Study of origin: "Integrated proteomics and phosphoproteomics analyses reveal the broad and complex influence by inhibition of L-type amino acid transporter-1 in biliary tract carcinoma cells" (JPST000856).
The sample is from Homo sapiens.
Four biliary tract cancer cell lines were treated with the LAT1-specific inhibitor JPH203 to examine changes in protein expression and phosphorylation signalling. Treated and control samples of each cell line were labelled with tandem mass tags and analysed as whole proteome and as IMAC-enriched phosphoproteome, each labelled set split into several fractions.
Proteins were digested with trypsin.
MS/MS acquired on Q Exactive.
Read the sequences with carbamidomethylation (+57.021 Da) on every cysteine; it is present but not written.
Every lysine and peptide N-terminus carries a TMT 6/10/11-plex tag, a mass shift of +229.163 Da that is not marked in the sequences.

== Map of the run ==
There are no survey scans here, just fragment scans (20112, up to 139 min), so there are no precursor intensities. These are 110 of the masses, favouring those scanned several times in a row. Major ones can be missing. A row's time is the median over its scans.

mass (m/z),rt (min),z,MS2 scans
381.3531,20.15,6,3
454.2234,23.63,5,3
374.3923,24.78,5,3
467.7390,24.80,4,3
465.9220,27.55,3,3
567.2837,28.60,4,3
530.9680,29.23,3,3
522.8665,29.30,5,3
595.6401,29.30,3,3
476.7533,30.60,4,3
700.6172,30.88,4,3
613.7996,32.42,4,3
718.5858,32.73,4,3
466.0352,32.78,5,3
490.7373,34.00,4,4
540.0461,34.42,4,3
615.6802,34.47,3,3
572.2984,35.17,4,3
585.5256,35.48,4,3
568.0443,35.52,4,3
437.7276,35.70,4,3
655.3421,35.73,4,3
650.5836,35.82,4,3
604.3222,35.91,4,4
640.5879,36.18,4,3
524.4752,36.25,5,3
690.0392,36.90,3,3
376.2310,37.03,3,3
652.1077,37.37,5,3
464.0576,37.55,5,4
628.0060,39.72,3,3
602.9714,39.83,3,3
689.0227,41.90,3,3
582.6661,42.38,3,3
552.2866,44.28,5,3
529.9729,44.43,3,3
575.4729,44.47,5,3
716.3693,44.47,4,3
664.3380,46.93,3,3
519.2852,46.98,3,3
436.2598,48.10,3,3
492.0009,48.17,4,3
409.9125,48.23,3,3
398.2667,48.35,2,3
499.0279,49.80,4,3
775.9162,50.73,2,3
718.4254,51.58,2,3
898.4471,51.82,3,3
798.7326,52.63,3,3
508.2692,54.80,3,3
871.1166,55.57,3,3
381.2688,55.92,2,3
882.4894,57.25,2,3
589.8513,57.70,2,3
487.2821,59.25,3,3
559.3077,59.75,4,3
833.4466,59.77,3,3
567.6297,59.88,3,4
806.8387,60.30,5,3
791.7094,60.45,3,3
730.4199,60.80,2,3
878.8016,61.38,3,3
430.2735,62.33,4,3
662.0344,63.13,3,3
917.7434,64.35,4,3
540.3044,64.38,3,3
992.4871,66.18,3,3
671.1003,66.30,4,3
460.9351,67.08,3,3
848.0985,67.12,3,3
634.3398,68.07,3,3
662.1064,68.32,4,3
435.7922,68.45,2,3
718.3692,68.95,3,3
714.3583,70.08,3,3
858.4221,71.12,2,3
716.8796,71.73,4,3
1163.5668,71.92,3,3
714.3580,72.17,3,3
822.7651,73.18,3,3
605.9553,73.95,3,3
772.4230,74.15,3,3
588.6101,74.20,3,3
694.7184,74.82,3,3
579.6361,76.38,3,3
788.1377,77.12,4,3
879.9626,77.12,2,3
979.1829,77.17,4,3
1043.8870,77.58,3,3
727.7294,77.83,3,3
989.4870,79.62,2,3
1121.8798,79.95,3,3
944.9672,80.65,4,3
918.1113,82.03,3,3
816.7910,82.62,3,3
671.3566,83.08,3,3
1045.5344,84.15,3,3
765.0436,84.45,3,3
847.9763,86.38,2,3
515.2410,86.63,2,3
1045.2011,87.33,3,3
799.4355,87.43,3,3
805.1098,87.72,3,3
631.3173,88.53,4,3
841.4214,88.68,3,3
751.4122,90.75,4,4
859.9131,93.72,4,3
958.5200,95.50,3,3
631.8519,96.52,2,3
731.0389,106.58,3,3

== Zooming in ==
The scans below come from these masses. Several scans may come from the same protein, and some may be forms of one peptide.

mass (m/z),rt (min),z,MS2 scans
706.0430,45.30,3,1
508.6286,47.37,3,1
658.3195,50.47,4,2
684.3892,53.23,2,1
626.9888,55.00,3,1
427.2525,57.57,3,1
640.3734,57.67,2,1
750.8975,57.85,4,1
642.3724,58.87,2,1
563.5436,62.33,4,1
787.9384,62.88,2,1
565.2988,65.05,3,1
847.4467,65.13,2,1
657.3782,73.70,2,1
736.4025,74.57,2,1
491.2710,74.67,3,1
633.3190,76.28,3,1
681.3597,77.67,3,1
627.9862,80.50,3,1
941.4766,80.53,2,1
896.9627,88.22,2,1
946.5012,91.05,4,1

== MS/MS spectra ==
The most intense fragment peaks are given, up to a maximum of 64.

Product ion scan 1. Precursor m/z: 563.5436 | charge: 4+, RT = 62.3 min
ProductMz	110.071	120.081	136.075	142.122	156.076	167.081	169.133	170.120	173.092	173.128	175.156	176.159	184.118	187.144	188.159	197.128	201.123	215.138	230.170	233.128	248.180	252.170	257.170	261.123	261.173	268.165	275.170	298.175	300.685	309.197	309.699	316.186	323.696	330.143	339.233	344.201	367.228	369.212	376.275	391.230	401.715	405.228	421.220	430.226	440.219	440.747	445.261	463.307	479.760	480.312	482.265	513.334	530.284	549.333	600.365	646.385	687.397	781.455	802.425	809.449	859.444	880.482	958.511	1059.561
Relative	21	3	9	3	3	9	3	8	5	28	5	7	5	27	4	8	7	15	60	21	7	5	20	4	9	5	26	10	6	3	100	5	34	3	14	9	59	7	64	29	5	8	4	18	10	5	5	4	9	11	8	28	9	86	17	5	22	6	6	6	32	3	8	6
Best match: HLS(ph)PYATLTVGDSSHK, almost certain
From: Extended synaptotagmin-1 (ESYT1, Q9BSJ8)
Identified fragments: 549.333 (b3-H3PO4+), 376.275 (y1+), 230.170 (cleaved tag), 367.228 (b1+), 323.696 (b4-H3PO4++), 859.444 (y6+), 513.334 (y2+), 173.128 (internal-TV-CO), 187.144 (internal-TL-CO), 275.170 (b3-H3PO4++), 687.397 (y4+), 233.128 (internal-PY-CO), 110.071 (Imm-H), 257.170 (y2++), 430.226 (y6++), 600.365 (y3+), 215.138 (internal-TL), 339.233 (a1+), 480.312 (b2+), 298.175 (internal-TLT-H2O), 136.075 (Imm-Y), 479.760 (y7++), 530.284 (y8++), 344.201 (y4++), 958.511 (y7+), 197.128 (internal-TL-H2O), 405.228 (b5-H3PO4++), 201.123 (internal-TV), 300.685 (y3++), 802.425 (y5+), 809.449 (b5-H3PO4+), 1059.561 (y8+), 646.385 (b4-H3PO4+), 316.186 (internal-TLT), 184.118 (b1++), 440.747 (b6-H3PO4++), 173.092 (internal-AT), 401.715 (y5++), 261.123 (internal-PY), 421.220 (y6-H2O++), 880.482 (b6-H3PO4+)

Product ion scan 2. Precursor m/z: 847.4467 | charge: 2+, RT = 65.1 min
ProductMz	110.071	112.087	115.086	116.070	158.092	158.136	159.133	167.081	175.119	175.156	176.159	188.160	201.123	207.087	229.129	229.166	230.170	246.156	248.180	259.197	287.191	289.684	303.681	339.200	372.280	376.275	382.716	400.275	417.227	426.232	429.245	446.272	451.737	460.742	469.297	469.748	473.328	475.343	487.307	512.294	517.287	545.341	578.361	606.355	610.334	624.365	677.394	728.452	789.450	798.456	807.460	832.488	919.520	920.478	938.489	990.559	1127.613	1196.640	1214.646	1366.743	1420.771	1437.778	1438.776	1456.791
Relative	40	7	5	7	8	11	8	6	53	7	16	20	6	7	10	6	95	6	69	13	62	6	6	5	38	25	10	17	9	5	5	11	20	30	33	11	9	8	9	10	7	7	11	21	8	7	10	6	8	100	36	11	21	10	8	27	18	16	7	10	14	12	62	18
Best match: GIS(ph)HASSSIVSLAR, almost certain
From: OTU domain-containing protein 7B (OTUD7B, Q6GQQ9)
Identified fragments: 798.456 (precursor-H3PO4++), 230.170 (cleaved tag), 287.191 (b1+), 175.119 (y1+), 110.071 (Imm-H), 372.280 (a2+), 469.297 (b3-H3PO4+), 990.559 (y10+), 919.520 (y9+), 606.355 (b4-H3PO4+), 1127.613 (y11+), 400.275 (b2+), 1196.640 (y12-H3PO4+), 259.197 (a1+), 446.272 (y4+), 832.488 (y8+), 469.748 (b8-H3PO4++), 229.129 (y2-NH3+), 677.394 (b5-H3PO4+), 938.489 (b8-H3PO4+), 158.092 (y1-NH3+), 545.341 (y5+), 112.087 (Imm-R-NH3), 246.156 (y2+), 201.123 (internal-SI), 429.245 (y4-NH3+), 426.232 (b7-H3PO4++)

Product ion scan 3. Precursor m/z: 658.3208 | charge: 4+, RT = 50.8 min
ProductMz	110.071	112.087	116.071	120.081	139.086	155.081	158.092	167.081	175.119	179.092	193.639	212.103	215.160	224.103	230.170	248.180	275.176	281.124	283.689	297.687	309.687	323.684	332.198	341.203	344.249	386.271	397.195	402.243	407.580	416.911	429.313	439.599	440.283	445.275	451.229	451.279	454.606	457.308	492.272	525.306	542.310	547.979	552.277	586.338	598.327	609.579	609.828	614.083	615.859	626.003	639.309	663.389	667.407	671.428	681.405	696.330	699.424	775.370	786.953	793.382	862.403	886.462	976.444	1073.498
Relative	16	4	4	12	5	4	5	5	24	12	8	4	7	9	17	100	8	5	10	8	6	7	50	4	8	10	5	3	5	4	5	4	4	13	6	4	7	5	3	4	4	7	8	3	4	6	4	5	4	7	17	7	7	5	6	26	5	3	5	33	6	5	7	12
Best match: unidentified

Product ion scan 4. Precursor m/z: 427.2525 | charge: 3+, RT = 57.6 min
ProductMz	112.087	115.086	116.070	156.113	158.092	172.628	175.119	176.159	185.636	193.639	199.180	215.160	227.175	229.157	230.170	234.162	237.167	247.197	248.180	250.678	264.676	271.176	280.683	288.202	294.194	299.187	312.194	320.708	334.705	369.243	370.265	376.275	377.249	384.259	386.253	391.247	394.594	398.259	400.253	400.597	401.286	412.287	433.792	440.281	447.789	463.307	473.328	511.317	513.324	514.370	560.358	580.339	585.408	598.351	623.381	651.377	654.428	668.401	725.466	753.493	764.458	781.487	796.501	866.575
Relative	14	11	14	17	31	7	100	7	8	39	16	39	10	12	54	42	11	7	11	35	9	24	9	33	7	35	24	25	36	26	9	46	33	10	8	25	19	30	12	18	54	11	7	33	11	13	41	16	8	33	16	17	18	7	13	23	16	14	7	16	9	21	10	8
Best match: RAAS(ph)ALLLR, almost certain
From: Iron-sulfur cluster assembly enzyme ISCU (ISCU, Q9H1K1)
Identified fragments: 175.119 (y1+), 401.286 (y3+), 230.170 (cleaved tag), 193.639 (b1++), 334.705 (b5-H3PO4++), 299.187 (b4-H3PO4++), 288.202 (y2+), 440.281 (b2-NH3+), 514.370 (y4+), 158.092 (y1-NH3+), 391.247 (b6-H3PO4++), 271.176 (y2-NH3+), 781.487 (b6-H3PO4+), 394.594 (precursor-H3PO4+++), 585.408 (y5+), 199.180 (internal-LL-CO), 654.428 (y6-H3PO4+), 511.317 (b3-NH3+), 668.401 (b5-H3PO4+), 112.087 (Imm-R-NH3), 229.157 (b2++), 447.789 (b7-H3PO4++), 227.175 (internal-LL), 796.501 (y8-H3PO4+), 384.259 (y3-NH3+), 264.676 (b3++), 725.466 (y7-H3PO4+)

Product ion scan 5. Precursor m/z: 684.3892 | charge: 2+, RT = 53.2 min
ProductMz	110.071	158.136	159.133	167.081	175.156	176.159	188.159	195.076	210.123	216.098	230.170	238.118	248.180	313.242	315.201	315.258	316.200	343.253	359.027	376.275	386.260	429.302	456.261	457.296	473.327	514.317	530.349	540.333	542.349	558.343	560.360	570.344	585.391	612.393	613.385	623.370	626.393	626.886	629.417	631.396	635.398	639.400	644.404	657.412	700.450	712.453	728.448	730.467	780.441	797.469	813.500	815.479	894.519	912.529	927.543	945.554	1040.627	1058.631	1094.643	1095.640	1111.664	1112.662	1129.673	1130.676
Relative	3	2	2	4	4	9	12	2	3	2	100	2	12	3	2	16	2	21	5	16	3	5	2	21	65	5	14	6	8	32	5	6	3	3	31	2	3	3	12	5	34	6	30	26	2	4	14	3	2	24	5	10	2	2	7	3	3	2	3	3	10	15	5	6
Best match: LNTVAS(ph)PK, almost certain
From: Msx2-interacting protein (SPEN, Q96T58)
Identified fragments: 230.170 (cleaved tag), 473.327 (y2+), 635.398 (precursor-H3PO4++), 558.343 (b3+), 613.385 (y4-H3PO4+), 657.412 (b4+), 797.469 (b6-H3PO4+), 457.296 (b2+), 343.253 (b1+), 376.275 (y1+), 315.258 (a1+), 530.349 (a3+), 728.448 (b5+), 629.417 (a4+), 542.349 (y3-H3PO4+), 927.543 (y7-H3PO4+), 540.333 (b3-H2O+), 639.400 (b4-H2O+), 813.500 (y6-H3PO4+), 429.302 (a2+), 712.453 (y5-H3PO4+), 216.098 (internal-NT), 894.519 (b7-H3PO4+), 700.450 (a5+)

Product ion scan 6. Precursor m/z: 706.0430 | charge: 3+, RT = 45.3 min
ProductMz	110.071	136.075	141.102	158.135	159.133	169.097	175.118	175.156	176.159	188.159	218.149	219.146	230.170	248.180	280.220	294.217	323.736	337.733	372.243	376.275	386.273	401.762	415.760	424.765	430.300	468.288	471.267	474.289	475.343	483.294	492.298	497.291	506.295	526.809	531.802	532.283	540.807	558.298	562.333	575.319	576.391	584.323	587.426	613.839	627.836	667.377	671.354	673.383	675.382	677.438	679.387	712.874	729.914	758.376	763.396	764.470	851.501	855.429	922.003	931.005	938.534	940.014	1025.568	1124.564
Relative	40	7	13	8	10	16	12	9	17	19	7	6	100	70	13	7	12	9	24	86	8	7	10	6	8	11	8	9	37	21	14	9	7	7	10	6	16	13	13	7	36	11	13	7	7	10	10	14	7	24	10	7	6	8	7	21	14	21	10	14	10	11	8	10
Best match: KSS(ph)SYSSSSTTVK, highly likely
From: Proteinase-activated receptor 2 (F2RL1, P55085)
Identified fragments: 230.170 (cleaved tag), 376.275 (y1+), 475.343 (y2+), 576.391 (y3+), 677.438 (y4+), 372.243 (b3-H3PO4++), 764.470 (y5+), 540.807 (b6-H3PO4++), 851.501 (y6+), 673.383 (precursor-H3PO4+++), 587.426 (b1+), 584.323 (b7-H3PO4++), 938.534 (y7+), 671.354 (b9-H3PO4++), 415.760 (b4-H3PO4++), 497.291 (b5-H3PO4++), 337.733 (b2++), 1025.568 (y8+), 627.836 (b8-H3PO4++), 294.217 (b1++), 136.075 (Imm-Y)

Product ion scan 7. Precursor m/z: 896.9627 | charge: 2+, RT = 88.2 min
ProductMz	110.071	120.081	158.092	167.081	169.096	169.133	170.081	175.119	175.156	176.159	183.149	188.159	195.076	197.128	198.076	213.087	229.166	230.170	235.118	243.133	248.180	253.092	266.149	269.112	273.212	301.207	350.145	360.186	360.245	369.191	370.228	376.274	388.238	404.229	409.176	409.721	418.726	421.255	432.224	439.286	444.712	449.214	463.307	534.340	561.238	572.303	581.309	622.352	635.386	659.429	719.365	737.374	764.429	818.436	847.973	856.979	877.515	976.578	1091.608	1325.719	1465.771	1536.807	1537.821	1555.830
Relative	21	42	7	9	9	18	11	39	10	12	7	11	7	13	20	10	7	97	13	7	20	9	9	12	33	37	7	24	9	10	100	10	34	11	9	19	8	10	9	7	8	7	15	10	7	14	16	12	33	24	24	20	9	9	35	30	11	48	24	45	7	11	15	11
Best match: AS(ph)PHDVLETIFVR, almost certain
From: Autophagy-related protein 13 (ATG13, O75143)
Identified fragments: 370.228 (b2-H3PO4+), 230.170 (cleaved tag), 976.578 (y8+), 1325.719 (y11+), 120.081 (Imm-F), 175.119 (y1+), 301.207 (b1+), 847.973 (precursor-H3PO4++), 273.212 (a1+), 635.386 (y5+), 719.365 (b5-H3PO4+), 1091.608 (y9+), 110.071 (Imm-H), 409.721 (b6-H3PO4++), 581.309 (b9-H3PO4++), 235.118 (internal-PH), 877.515 (y7+), 404.229 (y3-NH3+), 421.255 (y3+), 534.340 (y4+), 764.429 (y6+), 253.092 (internal-HD), 818.436 (b6-H3PO4+), 243.133 (internal-LE), 350.145 (internal-PHD), 449.214 (internal-PHDV), 158.092 (y1-NH3+)

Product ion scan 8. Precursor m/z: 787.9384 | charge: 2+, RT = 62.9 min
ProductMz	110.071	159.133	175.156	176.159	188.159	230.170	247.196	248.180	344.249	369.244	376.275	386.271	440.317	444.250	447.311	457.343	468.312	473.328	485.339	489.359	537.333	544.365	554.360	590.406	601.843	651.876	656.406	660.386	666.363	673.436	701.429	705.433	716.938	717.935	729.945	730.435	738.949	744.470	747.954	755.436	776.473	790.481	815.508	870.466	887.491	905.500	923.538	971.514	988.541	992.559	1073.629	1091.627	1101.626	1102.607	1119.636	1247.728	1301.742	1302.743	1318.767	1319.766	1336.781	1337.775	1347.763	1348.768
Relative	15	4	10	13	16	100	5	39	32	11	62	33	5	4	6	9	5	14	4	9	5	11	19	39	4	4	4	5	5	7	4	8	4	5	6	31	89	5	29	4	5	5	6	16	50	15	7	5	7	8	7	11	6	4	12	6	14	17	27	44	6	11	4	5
Best match: RVS(ph)FADTIK, almost certain
From: Outer kinetochore KNL1 complex subunit KNL1 (KNL1, Q8NG31)
Identified fragments: 230.170 (cleaved tag), 738.949 (precursor-H3PO4++), 376.275 (y1+), 887.491 (b6-H3PO4+), 590.406 (y3+), 386.271 (b1+), 554.360 (b3-H3PO4+), 1091.627 (y8-H3PO4+), 457.343 (a2+), 489.359 (y2+), 992.559 (y7-H3PO4+), 705.433 (y4+), 923.538 (y6+), 988.541 (b7-H3PO4+), 1101.626 (b8-H3PO4+), 776.473 (y5+), 468.312 (b2-NH3+), 444.250 (b6-H3PO4++), 485.339 (b2+), 701.429 (b4-H3PO4+)

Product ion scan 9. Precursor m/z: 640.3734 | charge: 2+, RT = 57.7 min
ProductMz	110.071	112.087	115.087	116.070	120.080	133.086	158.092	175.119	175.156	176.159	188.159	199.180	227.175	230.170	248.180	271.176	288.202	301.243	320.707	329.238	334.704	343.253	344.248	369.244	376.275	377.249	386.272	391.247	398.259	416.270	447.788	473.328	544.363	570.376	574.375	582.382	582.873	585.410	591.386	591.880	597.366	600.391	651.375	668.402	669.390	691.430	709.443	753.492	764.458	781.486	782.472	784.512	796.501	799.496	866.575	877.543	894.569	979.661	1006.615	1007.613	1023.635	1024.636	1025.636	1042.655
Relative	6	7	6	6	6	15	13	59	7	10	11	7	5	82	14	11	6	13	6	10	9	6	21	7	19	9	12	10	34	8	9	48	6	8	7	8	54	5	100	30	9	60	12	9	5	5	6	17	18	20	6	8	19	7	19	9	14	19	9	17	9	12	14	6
Same neutral mass as scan 4, in a different charge state and at about the same time. Recurring here: scan 4's y1+, y2+ and y5+.
Best match: RAAS(ph)ALLLR, almost certain
From: Iron-sulfur cluster assembly enzyme ISCU (ISCU, Q9H1K1)
Identified fragments: 591.386 (precursor-H3PO4++), 230.170 (cleaved tag), 175.119 (y1+), 781.486 (b6-H3PO4+), 796.501 (y8-H3PO4+), 894.569 (b7-H3PO4+), 158.092 (y1-NH3+), 386.272 (b1+), 271.176 (y2-NH3+), 391.247 (b6-H3PO4++), 334.704 (b5-H3PO4++), 447.788 (b7-H3PO4++), 668.402 (b5-H3PO4+), 597.366 (b4-H3PO4+), 112.087 (Imm-R-NH3), 288.202 (y2+), 585.410 (y5+)

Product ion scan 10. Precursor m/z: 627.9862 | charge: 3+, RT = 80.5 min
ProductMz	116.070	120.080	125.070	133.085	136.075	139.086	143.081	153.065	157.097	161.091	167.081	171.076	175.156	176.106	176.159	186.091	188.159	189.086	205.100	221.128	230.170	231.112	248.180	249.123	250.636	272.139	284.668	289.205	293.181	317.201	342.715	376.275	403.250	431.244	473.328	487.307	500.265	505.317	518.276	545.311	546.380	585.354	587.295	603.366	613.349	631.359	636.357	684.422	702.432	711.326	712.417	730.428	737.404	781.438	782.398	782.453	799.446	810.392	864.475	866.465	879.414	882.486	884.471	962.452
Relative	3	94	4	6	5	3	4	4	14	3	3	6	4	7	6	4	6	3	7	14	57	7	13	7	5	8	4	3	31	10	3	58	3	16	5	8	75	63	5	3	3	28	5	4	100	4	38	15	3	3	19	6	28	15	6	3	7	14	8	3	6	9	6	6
Best match: SNS(ph)LVSTFTMEK, almost certain
From: Pleckstrin homology domain-containing family A member 1 (PLEKHA1, Q9HB21)
Identified fragments: 613.349 (b4-H3PO4+), 120.080 (Imm-F), 500.265 (b3-H3PO4+), 505.317 (y2+), 376.275 (y1+), 230.170 (cleaved tag), 636.357 (y3+), 737.404 (y4+), 712.417 (b5-H3PO4+), 431.244 (b2+), 810.392 (b5+), 221.128 (internal-TF-CO), 317.201 (b1+), 487.307 (y2-H2O+), 799.446 (b6-H3PO4+), 231.112 (internal-TF-H2O), 249.123 (internal-TF), 884.471 (y5+), 171.076 (internal-ST-H2O), 879.414 (b6-H2O+), 782.398 (a5+), 161.091 (internal-ST-CO), 711.326 (b4+), 866.465 (y5-H2O+), 189.086 (internal-ST), 289.205 (a1+), 403.250 (a2+)

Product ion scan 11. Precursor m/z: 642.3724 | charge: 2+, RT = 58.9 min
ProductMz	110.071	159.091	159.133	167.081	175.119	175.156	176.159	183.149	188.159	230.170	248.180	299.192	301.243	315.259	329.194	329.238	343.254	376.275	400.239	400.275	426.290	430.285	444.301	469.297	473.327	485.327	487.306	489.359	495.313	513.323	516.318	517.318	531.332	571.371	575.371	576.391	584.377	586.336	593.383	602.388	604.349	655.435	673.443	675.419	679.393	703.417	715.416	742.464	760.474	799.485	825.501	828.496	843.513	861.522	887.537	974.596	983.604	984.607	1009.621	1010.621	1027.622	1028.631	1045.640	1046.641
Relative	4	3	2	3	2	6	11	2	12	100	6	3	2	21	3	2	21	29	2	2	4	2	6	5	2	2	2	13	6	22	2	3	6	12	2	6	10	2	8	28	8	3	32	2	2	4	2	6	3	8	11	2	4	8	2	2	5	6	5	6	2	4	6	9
Best match: ITS(ph)PSLK, highly likely
From: Retinoic acid-induced protein 1 (RAI1, Q7Z5J4) (or a close relative)
Identified fragments: 230.170 (cleaved tag), 673.443 (y4+), 376.275 (y1+), 513.323 (b3-H3PO4+), 315.259 (a1+), 343.254 (b1+), 489.359 (y2+), 593.383 (precursor-H3PO4++), 576.391 (y3+), 742.464 (y5-H3PO4+), 444.301 (b2+), 843.513 (y6-H3PO4+), 426.290 (b2-H2O+), 655.435 (y4-H2O+)

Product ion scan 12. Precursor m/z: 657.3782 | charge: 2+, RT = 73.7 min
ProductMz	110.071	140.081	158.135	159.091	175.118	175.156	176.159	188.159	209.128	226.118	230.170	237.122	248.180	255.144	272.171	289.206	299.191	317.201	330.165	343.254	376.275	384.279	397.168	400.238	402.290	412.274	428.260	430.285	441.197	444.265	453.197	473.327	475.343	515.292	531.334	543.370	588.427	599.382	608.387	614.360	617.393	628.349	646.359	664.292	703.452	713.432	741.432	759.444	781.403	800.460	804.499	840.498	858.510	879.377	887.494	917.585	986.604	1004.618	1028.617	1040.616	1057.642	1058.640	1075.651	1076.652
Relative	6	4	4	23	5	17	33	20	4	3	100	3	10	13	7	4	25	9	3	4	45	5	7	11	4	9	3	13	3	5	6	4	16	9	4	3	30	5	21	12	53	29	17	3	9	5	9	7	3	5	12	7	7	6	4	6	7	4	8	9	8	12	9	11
Best match: S(ph)ITDLVK, more likely than not; alternatively S(ph)LTDLVK, less likely
Mass alone cannot separate the I and L versions.
From: Mitogen-activated protein kinase kinase kinase kinase 4 (MAP4K4, O95819) (or a close relative)
Identified fragments (best match): 230.170 (cleaved tag), 376.275 (y1+), 588.427 (y3+), 628.349 (b4-H3PO4+), 608.387 (precursor-H3PO4++), 475.343 (y2+), 804.499 (y5+), 412.274 (b2-H3PO4+), 703.452 (y4+), 741.432 (b5-H3PO4+), 397.168 (b1+), 840.498 (b6-H3PO4+), 917.585 (y6+), 330.165 (internal-ITD)

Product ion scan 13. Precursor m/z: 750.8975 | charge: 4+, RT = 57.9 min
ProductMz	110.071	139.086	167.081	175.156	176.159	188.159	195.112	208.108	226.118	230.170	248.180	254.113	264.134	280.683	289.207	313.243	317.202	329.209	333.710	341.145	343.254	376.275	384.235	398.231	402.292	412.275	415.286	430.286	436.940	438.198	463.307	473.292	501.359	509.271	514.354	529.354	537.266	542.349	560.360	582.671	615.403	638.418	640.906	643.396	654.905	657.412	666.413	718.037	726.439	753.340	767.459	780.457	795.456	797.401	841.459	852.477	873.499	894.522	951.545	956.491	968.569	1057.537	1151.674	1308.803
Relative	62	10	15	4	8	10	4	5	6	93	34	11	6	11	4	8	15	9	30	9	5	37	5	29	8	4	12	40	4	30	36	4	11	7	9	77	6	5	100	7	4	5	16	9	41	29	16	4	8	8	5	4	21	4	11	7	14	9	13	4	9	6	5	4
Best match: SLVHEVGKPPQDVTDDS(ph)PPSK at M+1, almost certain
From: Msx2-interacting protein (SPEN, Q96T58)
Identified fragments: 560.360 (y3+), 230.170 (cleaved tag), 529.354 (b3+), 110.071 (Imm-H), 654.905 (b8++), 430.286 (b2+), 376.275 (y1+), 463.307 (y2+), 438.198 (internal-PPQD), 333.710 (b4++), 398.231 (b5++), 657.412 (y4+), 795.456 (b5+), 666.413 (b4+), 317.202 (b1+), 873.499 (b12++), 951.545 (b7+), 415.286 (internal-GK), 280.683 (y3++), 501.359 (a3+), 841.459 (y6-H3PO4+), 329.209 (y4++), 514.354 (internal-VGK), 341.145 (internal-PQD), 643.396 (internal-EVGK), 894.522 (b6+), 402.292 (a2+), 726.439 (y5-H3PO4+), 582.671 (b12+++), 537.266 (internal-PPQDV), 1057.537 (y8-H3PO4+), 226.118 (internal-PQ), 638.418 (a4+), 542.349 (y3-H2O+), 767.459 (a5+), 797.401 (y13-H3PO4++), 412.275 (b2-H2O+), 436.940 (b8+++), 195.112 (internal-PP), 1308.803 (b8+), 956.491 (y7-H3PO4+), 289.207 (a1+)

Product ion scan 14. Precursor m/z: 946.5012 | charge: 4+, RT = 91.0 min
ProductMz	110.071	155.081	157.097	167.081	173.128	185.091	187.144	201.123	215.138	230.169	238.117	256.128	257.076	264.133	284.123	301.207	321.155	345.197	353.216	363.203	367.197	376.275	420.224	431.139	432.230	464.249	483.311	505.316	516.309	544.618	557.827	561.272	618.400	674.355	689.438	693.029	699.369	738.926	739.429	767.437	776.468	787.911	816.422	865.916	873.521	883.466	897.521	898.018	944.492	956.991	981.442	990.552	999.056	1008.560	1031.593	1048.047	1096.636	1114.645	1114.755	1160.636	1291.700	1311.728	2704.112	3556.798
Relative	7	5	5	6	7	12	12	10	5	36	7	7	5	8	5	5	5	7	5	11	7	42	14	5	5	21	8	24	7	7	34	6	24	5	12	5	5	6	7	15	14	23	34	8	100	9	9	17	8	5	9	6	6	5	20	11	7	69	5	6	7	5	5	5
Best match: DSELKT(ph)PPS(ph)VGPPSVTVVTLESAPSALEK, almost certain
From: Msx2-interacting protein (SPEN, Q96T58)
Identified fragments: 873.521 (y6+), 1114.645 (b6-H3PO4+), 376.275 (y1+), 230.169 (cleaved tag), 557.827 (b6-H3PO4++), 816.422 (b11-H3PO4++), 505.316 (y2+), 618.400 (y3+), 787.911 (b10-H3PO4++), 776.468 (y5+), 689.438 (y4+), 187.144 (internal-TL-CO), 185.091 (internal-PS), 201.123 (internal-VT), 516.309 (b5++), 256.128 (internal-SAP), 238.117 (internal-SAP-H2O), 345.197 (b1+), 173.128 (internal-VT-CO), 1160.636 (y9+), 561.272 (b3+), 167.081 (internal-PS-H2O), 215.138 (internal-TL), 674.355 (b4+), 956.991 (b14-H3PO4++), 432.230 (b2+), 155.081 (internal-GP), 157.097 (internal-VG)

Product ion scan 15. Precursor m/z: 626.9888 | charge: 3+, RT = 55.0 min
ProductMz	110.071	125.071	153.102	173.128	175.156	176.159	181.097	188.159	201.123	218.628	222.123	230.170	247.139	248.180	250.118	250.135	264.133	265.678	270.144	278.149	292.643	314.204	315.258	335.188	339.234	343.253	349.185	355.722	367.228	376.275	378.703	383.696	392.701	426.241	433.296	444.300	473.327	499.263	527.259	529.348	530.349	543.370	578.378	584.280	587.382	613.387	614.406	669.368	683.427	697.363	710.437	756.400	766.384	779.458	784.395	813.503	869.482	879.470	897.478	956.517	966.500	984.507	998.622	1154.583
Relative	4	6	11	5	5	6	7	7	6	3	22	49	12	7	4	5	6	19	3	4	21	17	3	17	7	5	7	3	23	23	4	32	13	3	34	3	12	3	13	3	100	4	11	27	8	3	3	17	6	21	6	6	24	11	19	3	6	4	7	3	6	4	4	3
Best match: HCGLSLSST(ph)PPGK, highly likely
From: Centromere protein U (CENPU, Q71F23)
Identified fragments: 530.349 (y3+), 230.170 (cleaved tag), 433.296 (y2+), 383.696 (b5-H2O++), 584.280 (b3+), 766.384 (b5-H2O+), 367.228 (b1+), 376.275 (y1+), 292.643 (b3++), 697.363 (b4+), 265.678 (y3++), 784.395 (b5+), 314.204 (y4++), 669.368 (a4+), 392.701 (b5++), 527.259 (b2+), 349.185 (b4++), 897.478 (b6+), 339.234 (a1+), 710.437 (y5-H3PO4+), 264.133 (b2++), 756.400 (a5+), 966.500 (b7-H2O+), 869.482 (a6+), 201.123 (internal-LS), 173.128 (internal-LS-CO), 110.071 (Imm-H), 879.470 (b6-H2O+), 984.507 (b7+), 956.517 (a7+), 355.722 (y5-H3PO4++), 499.263 (a2+), 1154.583 (b9-H3PO4+)

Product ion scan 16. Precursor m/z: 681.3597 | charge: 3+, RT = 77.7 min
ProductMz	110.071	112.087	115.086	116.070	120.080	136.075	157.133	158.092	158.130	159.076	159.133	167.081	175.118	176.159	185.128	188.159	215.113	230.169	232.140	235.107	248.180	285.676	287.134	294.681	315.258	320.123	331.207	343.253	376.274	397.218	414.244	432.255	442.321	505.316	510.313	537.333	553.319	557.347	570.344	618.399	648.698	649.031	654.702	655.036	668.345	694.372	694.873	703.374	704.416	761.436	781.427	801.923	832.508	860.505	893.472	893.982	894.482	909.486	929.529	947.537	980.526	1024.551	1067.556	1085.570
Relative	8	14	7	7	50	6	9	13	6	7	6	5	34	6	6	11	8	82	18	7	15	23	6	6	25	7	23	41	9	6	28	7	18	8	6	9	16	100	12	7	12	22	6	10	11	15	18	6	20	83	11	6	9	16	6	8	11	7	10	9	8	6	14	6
Best match: LVDFGVSAQLDRT(ph)VGR, highly likely
From: Mitogen-activated protein kinase kinase kinase kinase 4 (MAP4K4, O95819) (or a close relative)
Identified fragments: 557.347 (b3+), 761.436 (b5+), 230.169 (cleaved tag), 120.080 (Imm-F), 343.253 (b1+), 175.118 (y1+), 414.244 (y4-H3PO4+), 315.258 (a1+), 331.207 (y3+), 285.676 (y5-H3PO4++), 649.031 (precursor-H3PO4+++ isotope), 704.416 (b4+), 442.321 (b2+), 232.140 (y2+), 694.873 (y13-H3PO4++ isotope), 860.505 (b6+), 694.372 (y13-H3PO4++), 112.087 (Imm-R-NH3), 158.092 (y1-NH3+), 648.698 (precursor-H3PO4+++), 570.344 (y5-H3PO4+), 929.529 (b7-H2O+), 832.508 (a6+), 947.537 (b7+), 215.113 (y2-NH3+), 320.123 (internal-DFG), 159.076 (internal-SA), 287.134 (internal-SAQ)

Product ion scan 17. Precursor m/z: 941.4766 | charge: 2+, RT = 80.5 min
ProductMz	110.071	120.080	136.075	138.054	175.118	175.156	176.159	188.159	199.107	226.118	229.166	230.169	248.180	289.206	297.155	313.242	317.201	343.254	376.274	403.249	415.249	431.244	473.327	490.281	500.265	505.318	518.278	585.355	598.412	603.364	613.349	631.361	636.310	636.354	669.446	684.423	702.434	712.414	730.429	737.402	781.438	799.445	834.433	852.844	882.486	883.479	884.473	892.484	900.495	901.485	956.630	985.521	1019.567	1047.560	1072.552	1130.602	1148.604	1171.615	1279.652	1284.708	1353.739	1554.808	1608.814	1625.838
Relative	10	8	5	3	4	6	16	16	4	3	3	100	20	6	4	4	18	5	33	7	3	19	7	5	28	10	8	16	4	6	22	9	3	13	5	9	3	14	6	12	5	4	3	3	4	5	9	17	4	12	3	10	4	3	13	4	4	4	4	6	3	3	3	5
Same neutral mass as scan 10, at another charge and at about the same time. The peaks in common include that scan's b1+, b2+, y1+, y2+, y3+, y4+ and y5+.
Best match: SNS(ph)LVSTFTMEK, highly likely; alternatively SNSLVS(ph)TFTMEK, less likely
These differ only in where the modification sits.
From: Pleckstrin homology domain-containing family A member 1 (PLEKHA1, Q9HB21)
Identified fragments (best match): 230.169 (cleaved tag), 376.274 (y1+), 500.265 (b3-H3PO4+), 613.349 (b4-H3PO4+), 431.244 (b2+), 317.201 (b1+), 892.484 (precursor-H3PO4++), 712.414 (b5-H3PO4+), 636.354 (y3+), 1072.552 (y7+), 737.402 (y4+), 505.318 (y2+), 985.521 (y6+), 884.473 (y5+), 120.080 (Imm-F), 403.249 (a2+), 1284.708 (y9+), 289.206 (a1+), 799.445 (b6-H3PO4+), 900.495 (b7-H3PO4+), 1171.615 (y8+), 1148.604 (b9-H3PO4+), 1279.652 (b10-H3PO4+), 1353.739 (y10-H3PO4+), 1047.560 (b8-H3PO4+)

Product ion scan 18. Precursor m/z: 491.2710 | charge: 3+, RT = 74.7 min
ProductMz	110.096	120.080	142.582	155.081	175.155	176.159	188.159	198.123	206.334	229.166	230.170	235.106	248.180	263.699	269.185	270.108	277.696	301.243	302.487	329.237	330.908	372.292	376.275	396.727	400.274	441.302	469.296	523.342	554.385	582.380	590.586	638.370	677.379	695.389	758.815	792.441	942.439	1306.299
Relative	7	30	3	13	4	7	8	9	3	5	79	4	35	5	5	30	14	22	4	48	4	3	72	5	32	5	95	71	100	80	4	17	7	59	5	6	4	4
Best match: VAS(ph)LPGDFK, almost certain
From: Retinoic acid-induced protein 1 (RAI1, Q7Z5J4)
Identified fragments: 469.296 (b3-H3PO4+), 582.380 (b4-H3PO4+), 230.170 (cleaved tag), 376.275 (y1+), 523.342 (y2+), 695.389 (y4+), 329.237 (b1+), 400.274 (b2+), 120.080 (Imm-F), 270.108 (internal-PGD), 301.243 (a1+), 638.370 (y3+), 155.081 (internal-PG), 677.379 (y4-H2O+), 792.441 (y5+), 396.727 (y5++)

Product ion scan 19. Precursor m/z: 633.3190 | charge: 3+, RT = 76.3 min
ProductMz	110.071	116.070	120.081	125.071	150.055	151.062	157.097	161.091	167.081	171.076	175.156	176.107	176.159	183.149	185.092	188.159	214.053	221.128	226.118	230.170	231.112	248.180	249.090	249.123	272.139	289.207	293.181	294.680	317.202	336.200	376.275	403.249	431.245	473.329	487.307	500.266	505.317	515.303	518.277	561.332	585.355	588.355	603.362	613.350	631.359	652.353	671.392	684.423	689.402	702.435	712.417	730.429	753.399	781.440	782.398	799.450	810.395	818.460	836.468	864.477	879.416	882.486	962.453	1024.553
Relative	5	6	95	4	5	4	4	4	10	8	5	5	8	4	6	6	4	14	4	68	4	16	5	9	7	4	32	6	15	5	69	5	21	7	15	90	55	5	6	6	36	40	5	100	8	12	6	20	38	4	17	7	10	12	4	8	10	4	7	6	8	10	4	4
Relative to scan 17, this peptide measures about 16.00 Da heavier. Recurring here: that scan's b1+, b2+, y1+ and y2+. Shifted by that mass: scan 17's y3+ to 652.353, y4+ to 753.399.
Best match: SNS(ph)LVSTFTM(ox)EK, about even; alternatively SNSLVS(ph)TFTM(ox)EK, less likely; alternatively SNSLVST(ph)FTM(ox)EK, less likely
These differ only in where the modification sits.
From: Pleckstrin homology domain-containing family A member 1 (PLEKHA1, Q9HB21)
Identified fragments (best match): 613.350 (b4-H3PO4+), 120.081 (Imm-F), 500.266 (b3-H3PO4+), 376.275 (y1+), 230.170 (cleaved tag), 505.317 (y2+), 588.355 (y3-CH4SO+), 689.402 (y4-CH4SO+), 431.245 (b2+), 712.417 (b5-H3PO4+), 317.202 (b1+), 487.307 (y2-H2O+), 221.128 (internal-TF-CO), 652.353 (y3+), 810.395 (b5+), 753.399 (y4+), 249.123 (internal-TF), 879.416 (b6-H2O+), 799.450 (b6-H3PO4+), 836.468 (y5-CH4SO+), 403.249 (a2+), 249.090 (internal-TM(ox)), 782.398 (a5+), 231.112 (internal-TF-H2O), 289.207 (a1+), 1024.553 (y7-CH4SO+)

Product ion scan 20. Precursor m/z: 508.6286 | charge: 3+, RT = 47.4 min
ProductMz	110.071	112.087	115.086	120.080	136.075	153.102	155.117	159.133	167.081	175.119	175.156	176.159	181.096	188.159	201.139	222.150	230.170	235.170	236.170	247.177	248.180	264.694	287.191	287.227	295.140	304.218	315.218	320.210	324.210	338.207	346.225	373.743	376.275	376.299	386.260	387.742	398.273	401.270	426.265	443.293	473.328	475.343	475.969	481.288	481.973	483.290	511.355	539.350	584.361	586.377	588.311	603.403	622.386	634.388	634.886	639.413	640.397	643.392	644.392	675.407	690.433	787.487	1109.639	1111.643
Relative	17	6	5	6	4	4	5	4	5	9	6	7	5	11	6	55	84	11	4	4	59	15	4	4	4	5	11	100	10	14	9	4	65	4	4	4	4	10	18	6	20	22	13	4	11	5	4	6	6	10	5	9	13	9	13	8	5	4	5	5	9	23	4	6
Best match: GRIT(ph)PSQVK, almost certain
From: Vacuolar protein sorting-associated protein 8 homolog (VPS8, Q8N3P4)
Identified fragments: 320.210 (b4-H3PO4++), 230.170 (cleaved tag), 376.275 (y1+), 222.150 (b2++), 787.487 (y5+), 475.343 (y2+), 426.265 (b2-NH3+), 475.969 (precursor-H3PO4+++), 586.377 (y3-NH3+), 690.433 (y4+), 603.403 (y3+), 639.413 (b4-H3PO4+), 112.087 (Imm-R-NH3), 443.293 (b2+), 539.350 (b3-NH3+), 287.191 (b1+)

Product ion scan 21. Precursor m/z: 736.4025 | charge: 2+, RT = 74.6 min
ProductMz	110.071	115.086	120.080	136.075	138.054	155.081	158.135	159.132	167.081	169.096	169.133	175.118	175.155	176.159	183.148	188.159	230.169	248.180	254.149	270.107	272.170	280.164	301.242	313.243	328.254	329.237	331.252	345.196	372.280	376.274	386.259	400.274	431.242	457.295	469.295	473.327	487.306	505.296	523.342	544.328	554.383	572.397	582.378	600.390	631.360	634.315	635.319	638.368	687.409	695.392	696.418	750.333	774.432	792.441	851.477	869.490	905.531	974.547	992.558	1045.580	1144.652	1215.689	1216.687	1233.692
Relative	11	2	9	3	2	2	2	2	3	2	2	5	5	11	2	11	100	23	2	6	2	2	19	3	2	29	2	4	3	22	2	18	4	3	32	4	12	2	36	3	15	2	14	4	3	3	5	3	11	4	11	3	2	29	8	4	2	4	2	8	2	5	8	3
The same neutral mass as scan 18, at another charge and at about the same time. Shared peaks include that scan's b1+, b2+, y1+, y2+, y3+, y4+ and y5+.
Best match: VAS(ph)LPGDFK, almost certain
From: Retinoic acid-induced protein 1 (RAI1, Q7Z5J4)
Identified fragments: 230.169 (cleaved tag), 523.342 (y2+), 469.295 (b3-H3PO4+), 792.441 (y5+), 329.237 (b1+), 376.274 (y1+), 301.242 (a1+), 400.274 (b2+), 582.378 (b4-H3PO4+), 687.409 (precursor-H3PO4++), 120.080 (Imm-F), 851.477 (b7-H3PO4+), 1045.580 (y8-H3PO4+), 270.107 (internal-PGD), 974.547 (y7-H3PO4+), 695.392 (y4+), 638.368 (y3+), 372.280 (a2+), 155.081 (internal-PG), 774.432 (y5-H2O+), 905.531 (y6+)

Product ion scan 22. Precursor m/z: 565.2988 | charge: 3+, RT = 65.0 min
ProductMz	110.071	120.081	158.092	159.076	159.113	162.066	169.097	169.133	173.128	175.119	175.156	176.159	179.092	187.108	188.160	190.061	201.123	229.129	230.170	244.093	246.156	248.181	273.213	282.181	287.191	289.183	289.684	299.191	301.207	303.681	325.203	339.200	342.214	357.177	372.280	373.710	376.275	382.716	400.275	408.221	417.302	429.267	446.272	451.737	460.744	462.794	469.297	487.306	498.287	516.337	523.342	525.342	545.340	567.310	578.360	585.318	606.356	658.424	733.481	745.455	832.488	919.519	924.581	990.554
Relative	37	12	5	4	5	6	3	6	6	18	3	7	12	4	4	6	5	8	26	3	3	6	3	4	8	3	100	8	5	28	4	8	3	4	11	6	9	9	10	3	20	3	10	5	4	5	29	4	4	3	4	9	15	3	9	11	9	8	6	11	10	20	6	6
The same neutral mass as scan 2, at another charge and at about the same time. Recurring here: scan 2's b2+, y1+, y2+, y4+, y5+, y8+, y9+ and y10+.
Best match: GIS(ph)HASSSIVSLAR, almost certain
From: OTU domain-containing protein 7B (OTUD7B, Q6GQQ9)
Identified fragments: 110.071 (Imm-H), 469.297 (b3-H3PO4+), 303.681 (b4-H3PO4++), 230.170 (cleaved tag), 919.519 (y9+), 175.119 (y1+), 545.340 (y5+), 372.280 (a2+), 745.455 (y7+), 446.272 (y4+), 400.275 (b2+), 832.488 (y8+), 606.356 (b4-H3PO4+), 382.716 (b6-H3PO4++), 287.191 (b1+), 339.200 (b5-H3PO4++), 229.129 (y2-NH3+), 658.424 (y6+), 990.554 (y10+), 173.128 (internal-SI-CO), 158.092 (y1-NH3+), 201.123 (internal-SI), 159.113 (internal-VS-CO), 187.108 (internal-VS), 159.076 (internal-AS), 246.156 (y2+), 342.214 (y3-NH3+), 169.097 (internal-VS-H2O)

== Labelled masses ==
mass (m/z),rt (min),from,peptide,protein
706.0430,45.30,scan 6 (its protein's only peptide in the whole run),KSS(ph)SYSSSSTTVK,F2RL1 (rests on one peptide)
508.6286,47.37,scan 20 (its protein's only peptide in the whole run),GRIT(ph)PSQVK,VPS8 (rests on one peptide)
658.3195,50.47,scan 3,unassigned,-
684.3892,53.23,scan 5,LNTVAS(ph)PK,SPEN
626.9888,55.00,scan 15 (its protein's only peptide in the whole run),HCGLSLSST(ph)PPGK,CENPU (rests on one peptide)
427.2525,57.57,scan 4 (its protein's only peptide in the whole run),RAAS(ph)ALLLR,ISCU (rests on one peptide)
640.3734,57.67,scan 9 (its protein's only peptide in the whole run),RAAS(ph)ALLLR,ISCU (rests on one peptide)
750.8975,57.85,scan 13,SLVHEVGKPPQDVTDDS(ph)PPSK at M+1,SPEN
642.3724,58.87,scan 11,ITS(ph)PSLK,RAI1 (or a close relative)
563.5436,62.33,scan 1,HLS(ph)PYATLTVGDSSHK,ESYT1
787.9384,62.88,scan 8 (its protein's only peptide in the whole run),RVS(ph)FADTIK,KNL1 (rests on one peptide)
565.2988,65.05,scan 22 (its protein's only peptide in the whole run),GIS(ph)HASSSIVSLAR,OTUD7B (rests on one peptide)
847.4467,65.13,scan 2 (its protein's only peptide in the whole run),GIS(ph)HASSSIVSLAR,OTUD7B (rests on one peptide)
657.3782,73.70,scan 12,S(ph)ITDLVK (I or L uncertain),MAP4K4 (or a close relative)
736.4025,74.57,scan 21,VAS(ph)LPGDFK,RAI1
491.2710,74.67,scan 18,VAS(ph)LPGDFK,RAI1
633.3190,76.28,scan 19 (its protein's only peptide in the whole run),SNS(ph)LVSTFTM(ox)EK (site uncertain),PLEKHA1 (rests on one peptide)
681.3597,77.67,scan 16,LVDFGVSAQLDRT(ph)VGR,MAP4K4 (or a close relative)
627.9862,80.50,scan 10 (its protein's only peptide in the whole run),SNS(ph)LVSTFTMEK,PLEKHA1 (rests on one peptide)
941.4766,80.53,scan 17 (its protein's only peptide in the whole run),SNS(ph)LVSTFTMEK (site uncertain),PLEKHA1 (rests on one peptide)
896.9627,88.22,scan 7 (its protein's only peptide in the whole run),AS(ph)PHDVLETIFVR,ATG13 (rests on one peptide)
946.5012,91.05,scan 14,DSELKT(ph)PPS(ph)VGPPSVTVVTLESAPSALEK,SPEN

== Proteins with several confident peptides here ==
- Scans 5, 13 and 14: 3 peptides of Msx2-interacting protein (SPEN, Q96T58). These scans cover residues 1057-1064, 1206-1226 and 1628-1656 of its 3664 residues.
- Scans 11, 18 and 21: 2 peptides of Retinoic acid-induced protein 1 (RAI1, Q7Z5J4). These scans cover residues 803-811 and 1336-1342 of its 1906 residues. 1 of the peptides could also come from a close relative.
- Scans 12 and 16: 2 peptides of Mitogen-activated protein kinase kinase kinase kinase 4 (MAP4K4, O95819). These scans cover residues 112-118 and 169-184 of its 1239 residues. Each could also come from a close relative.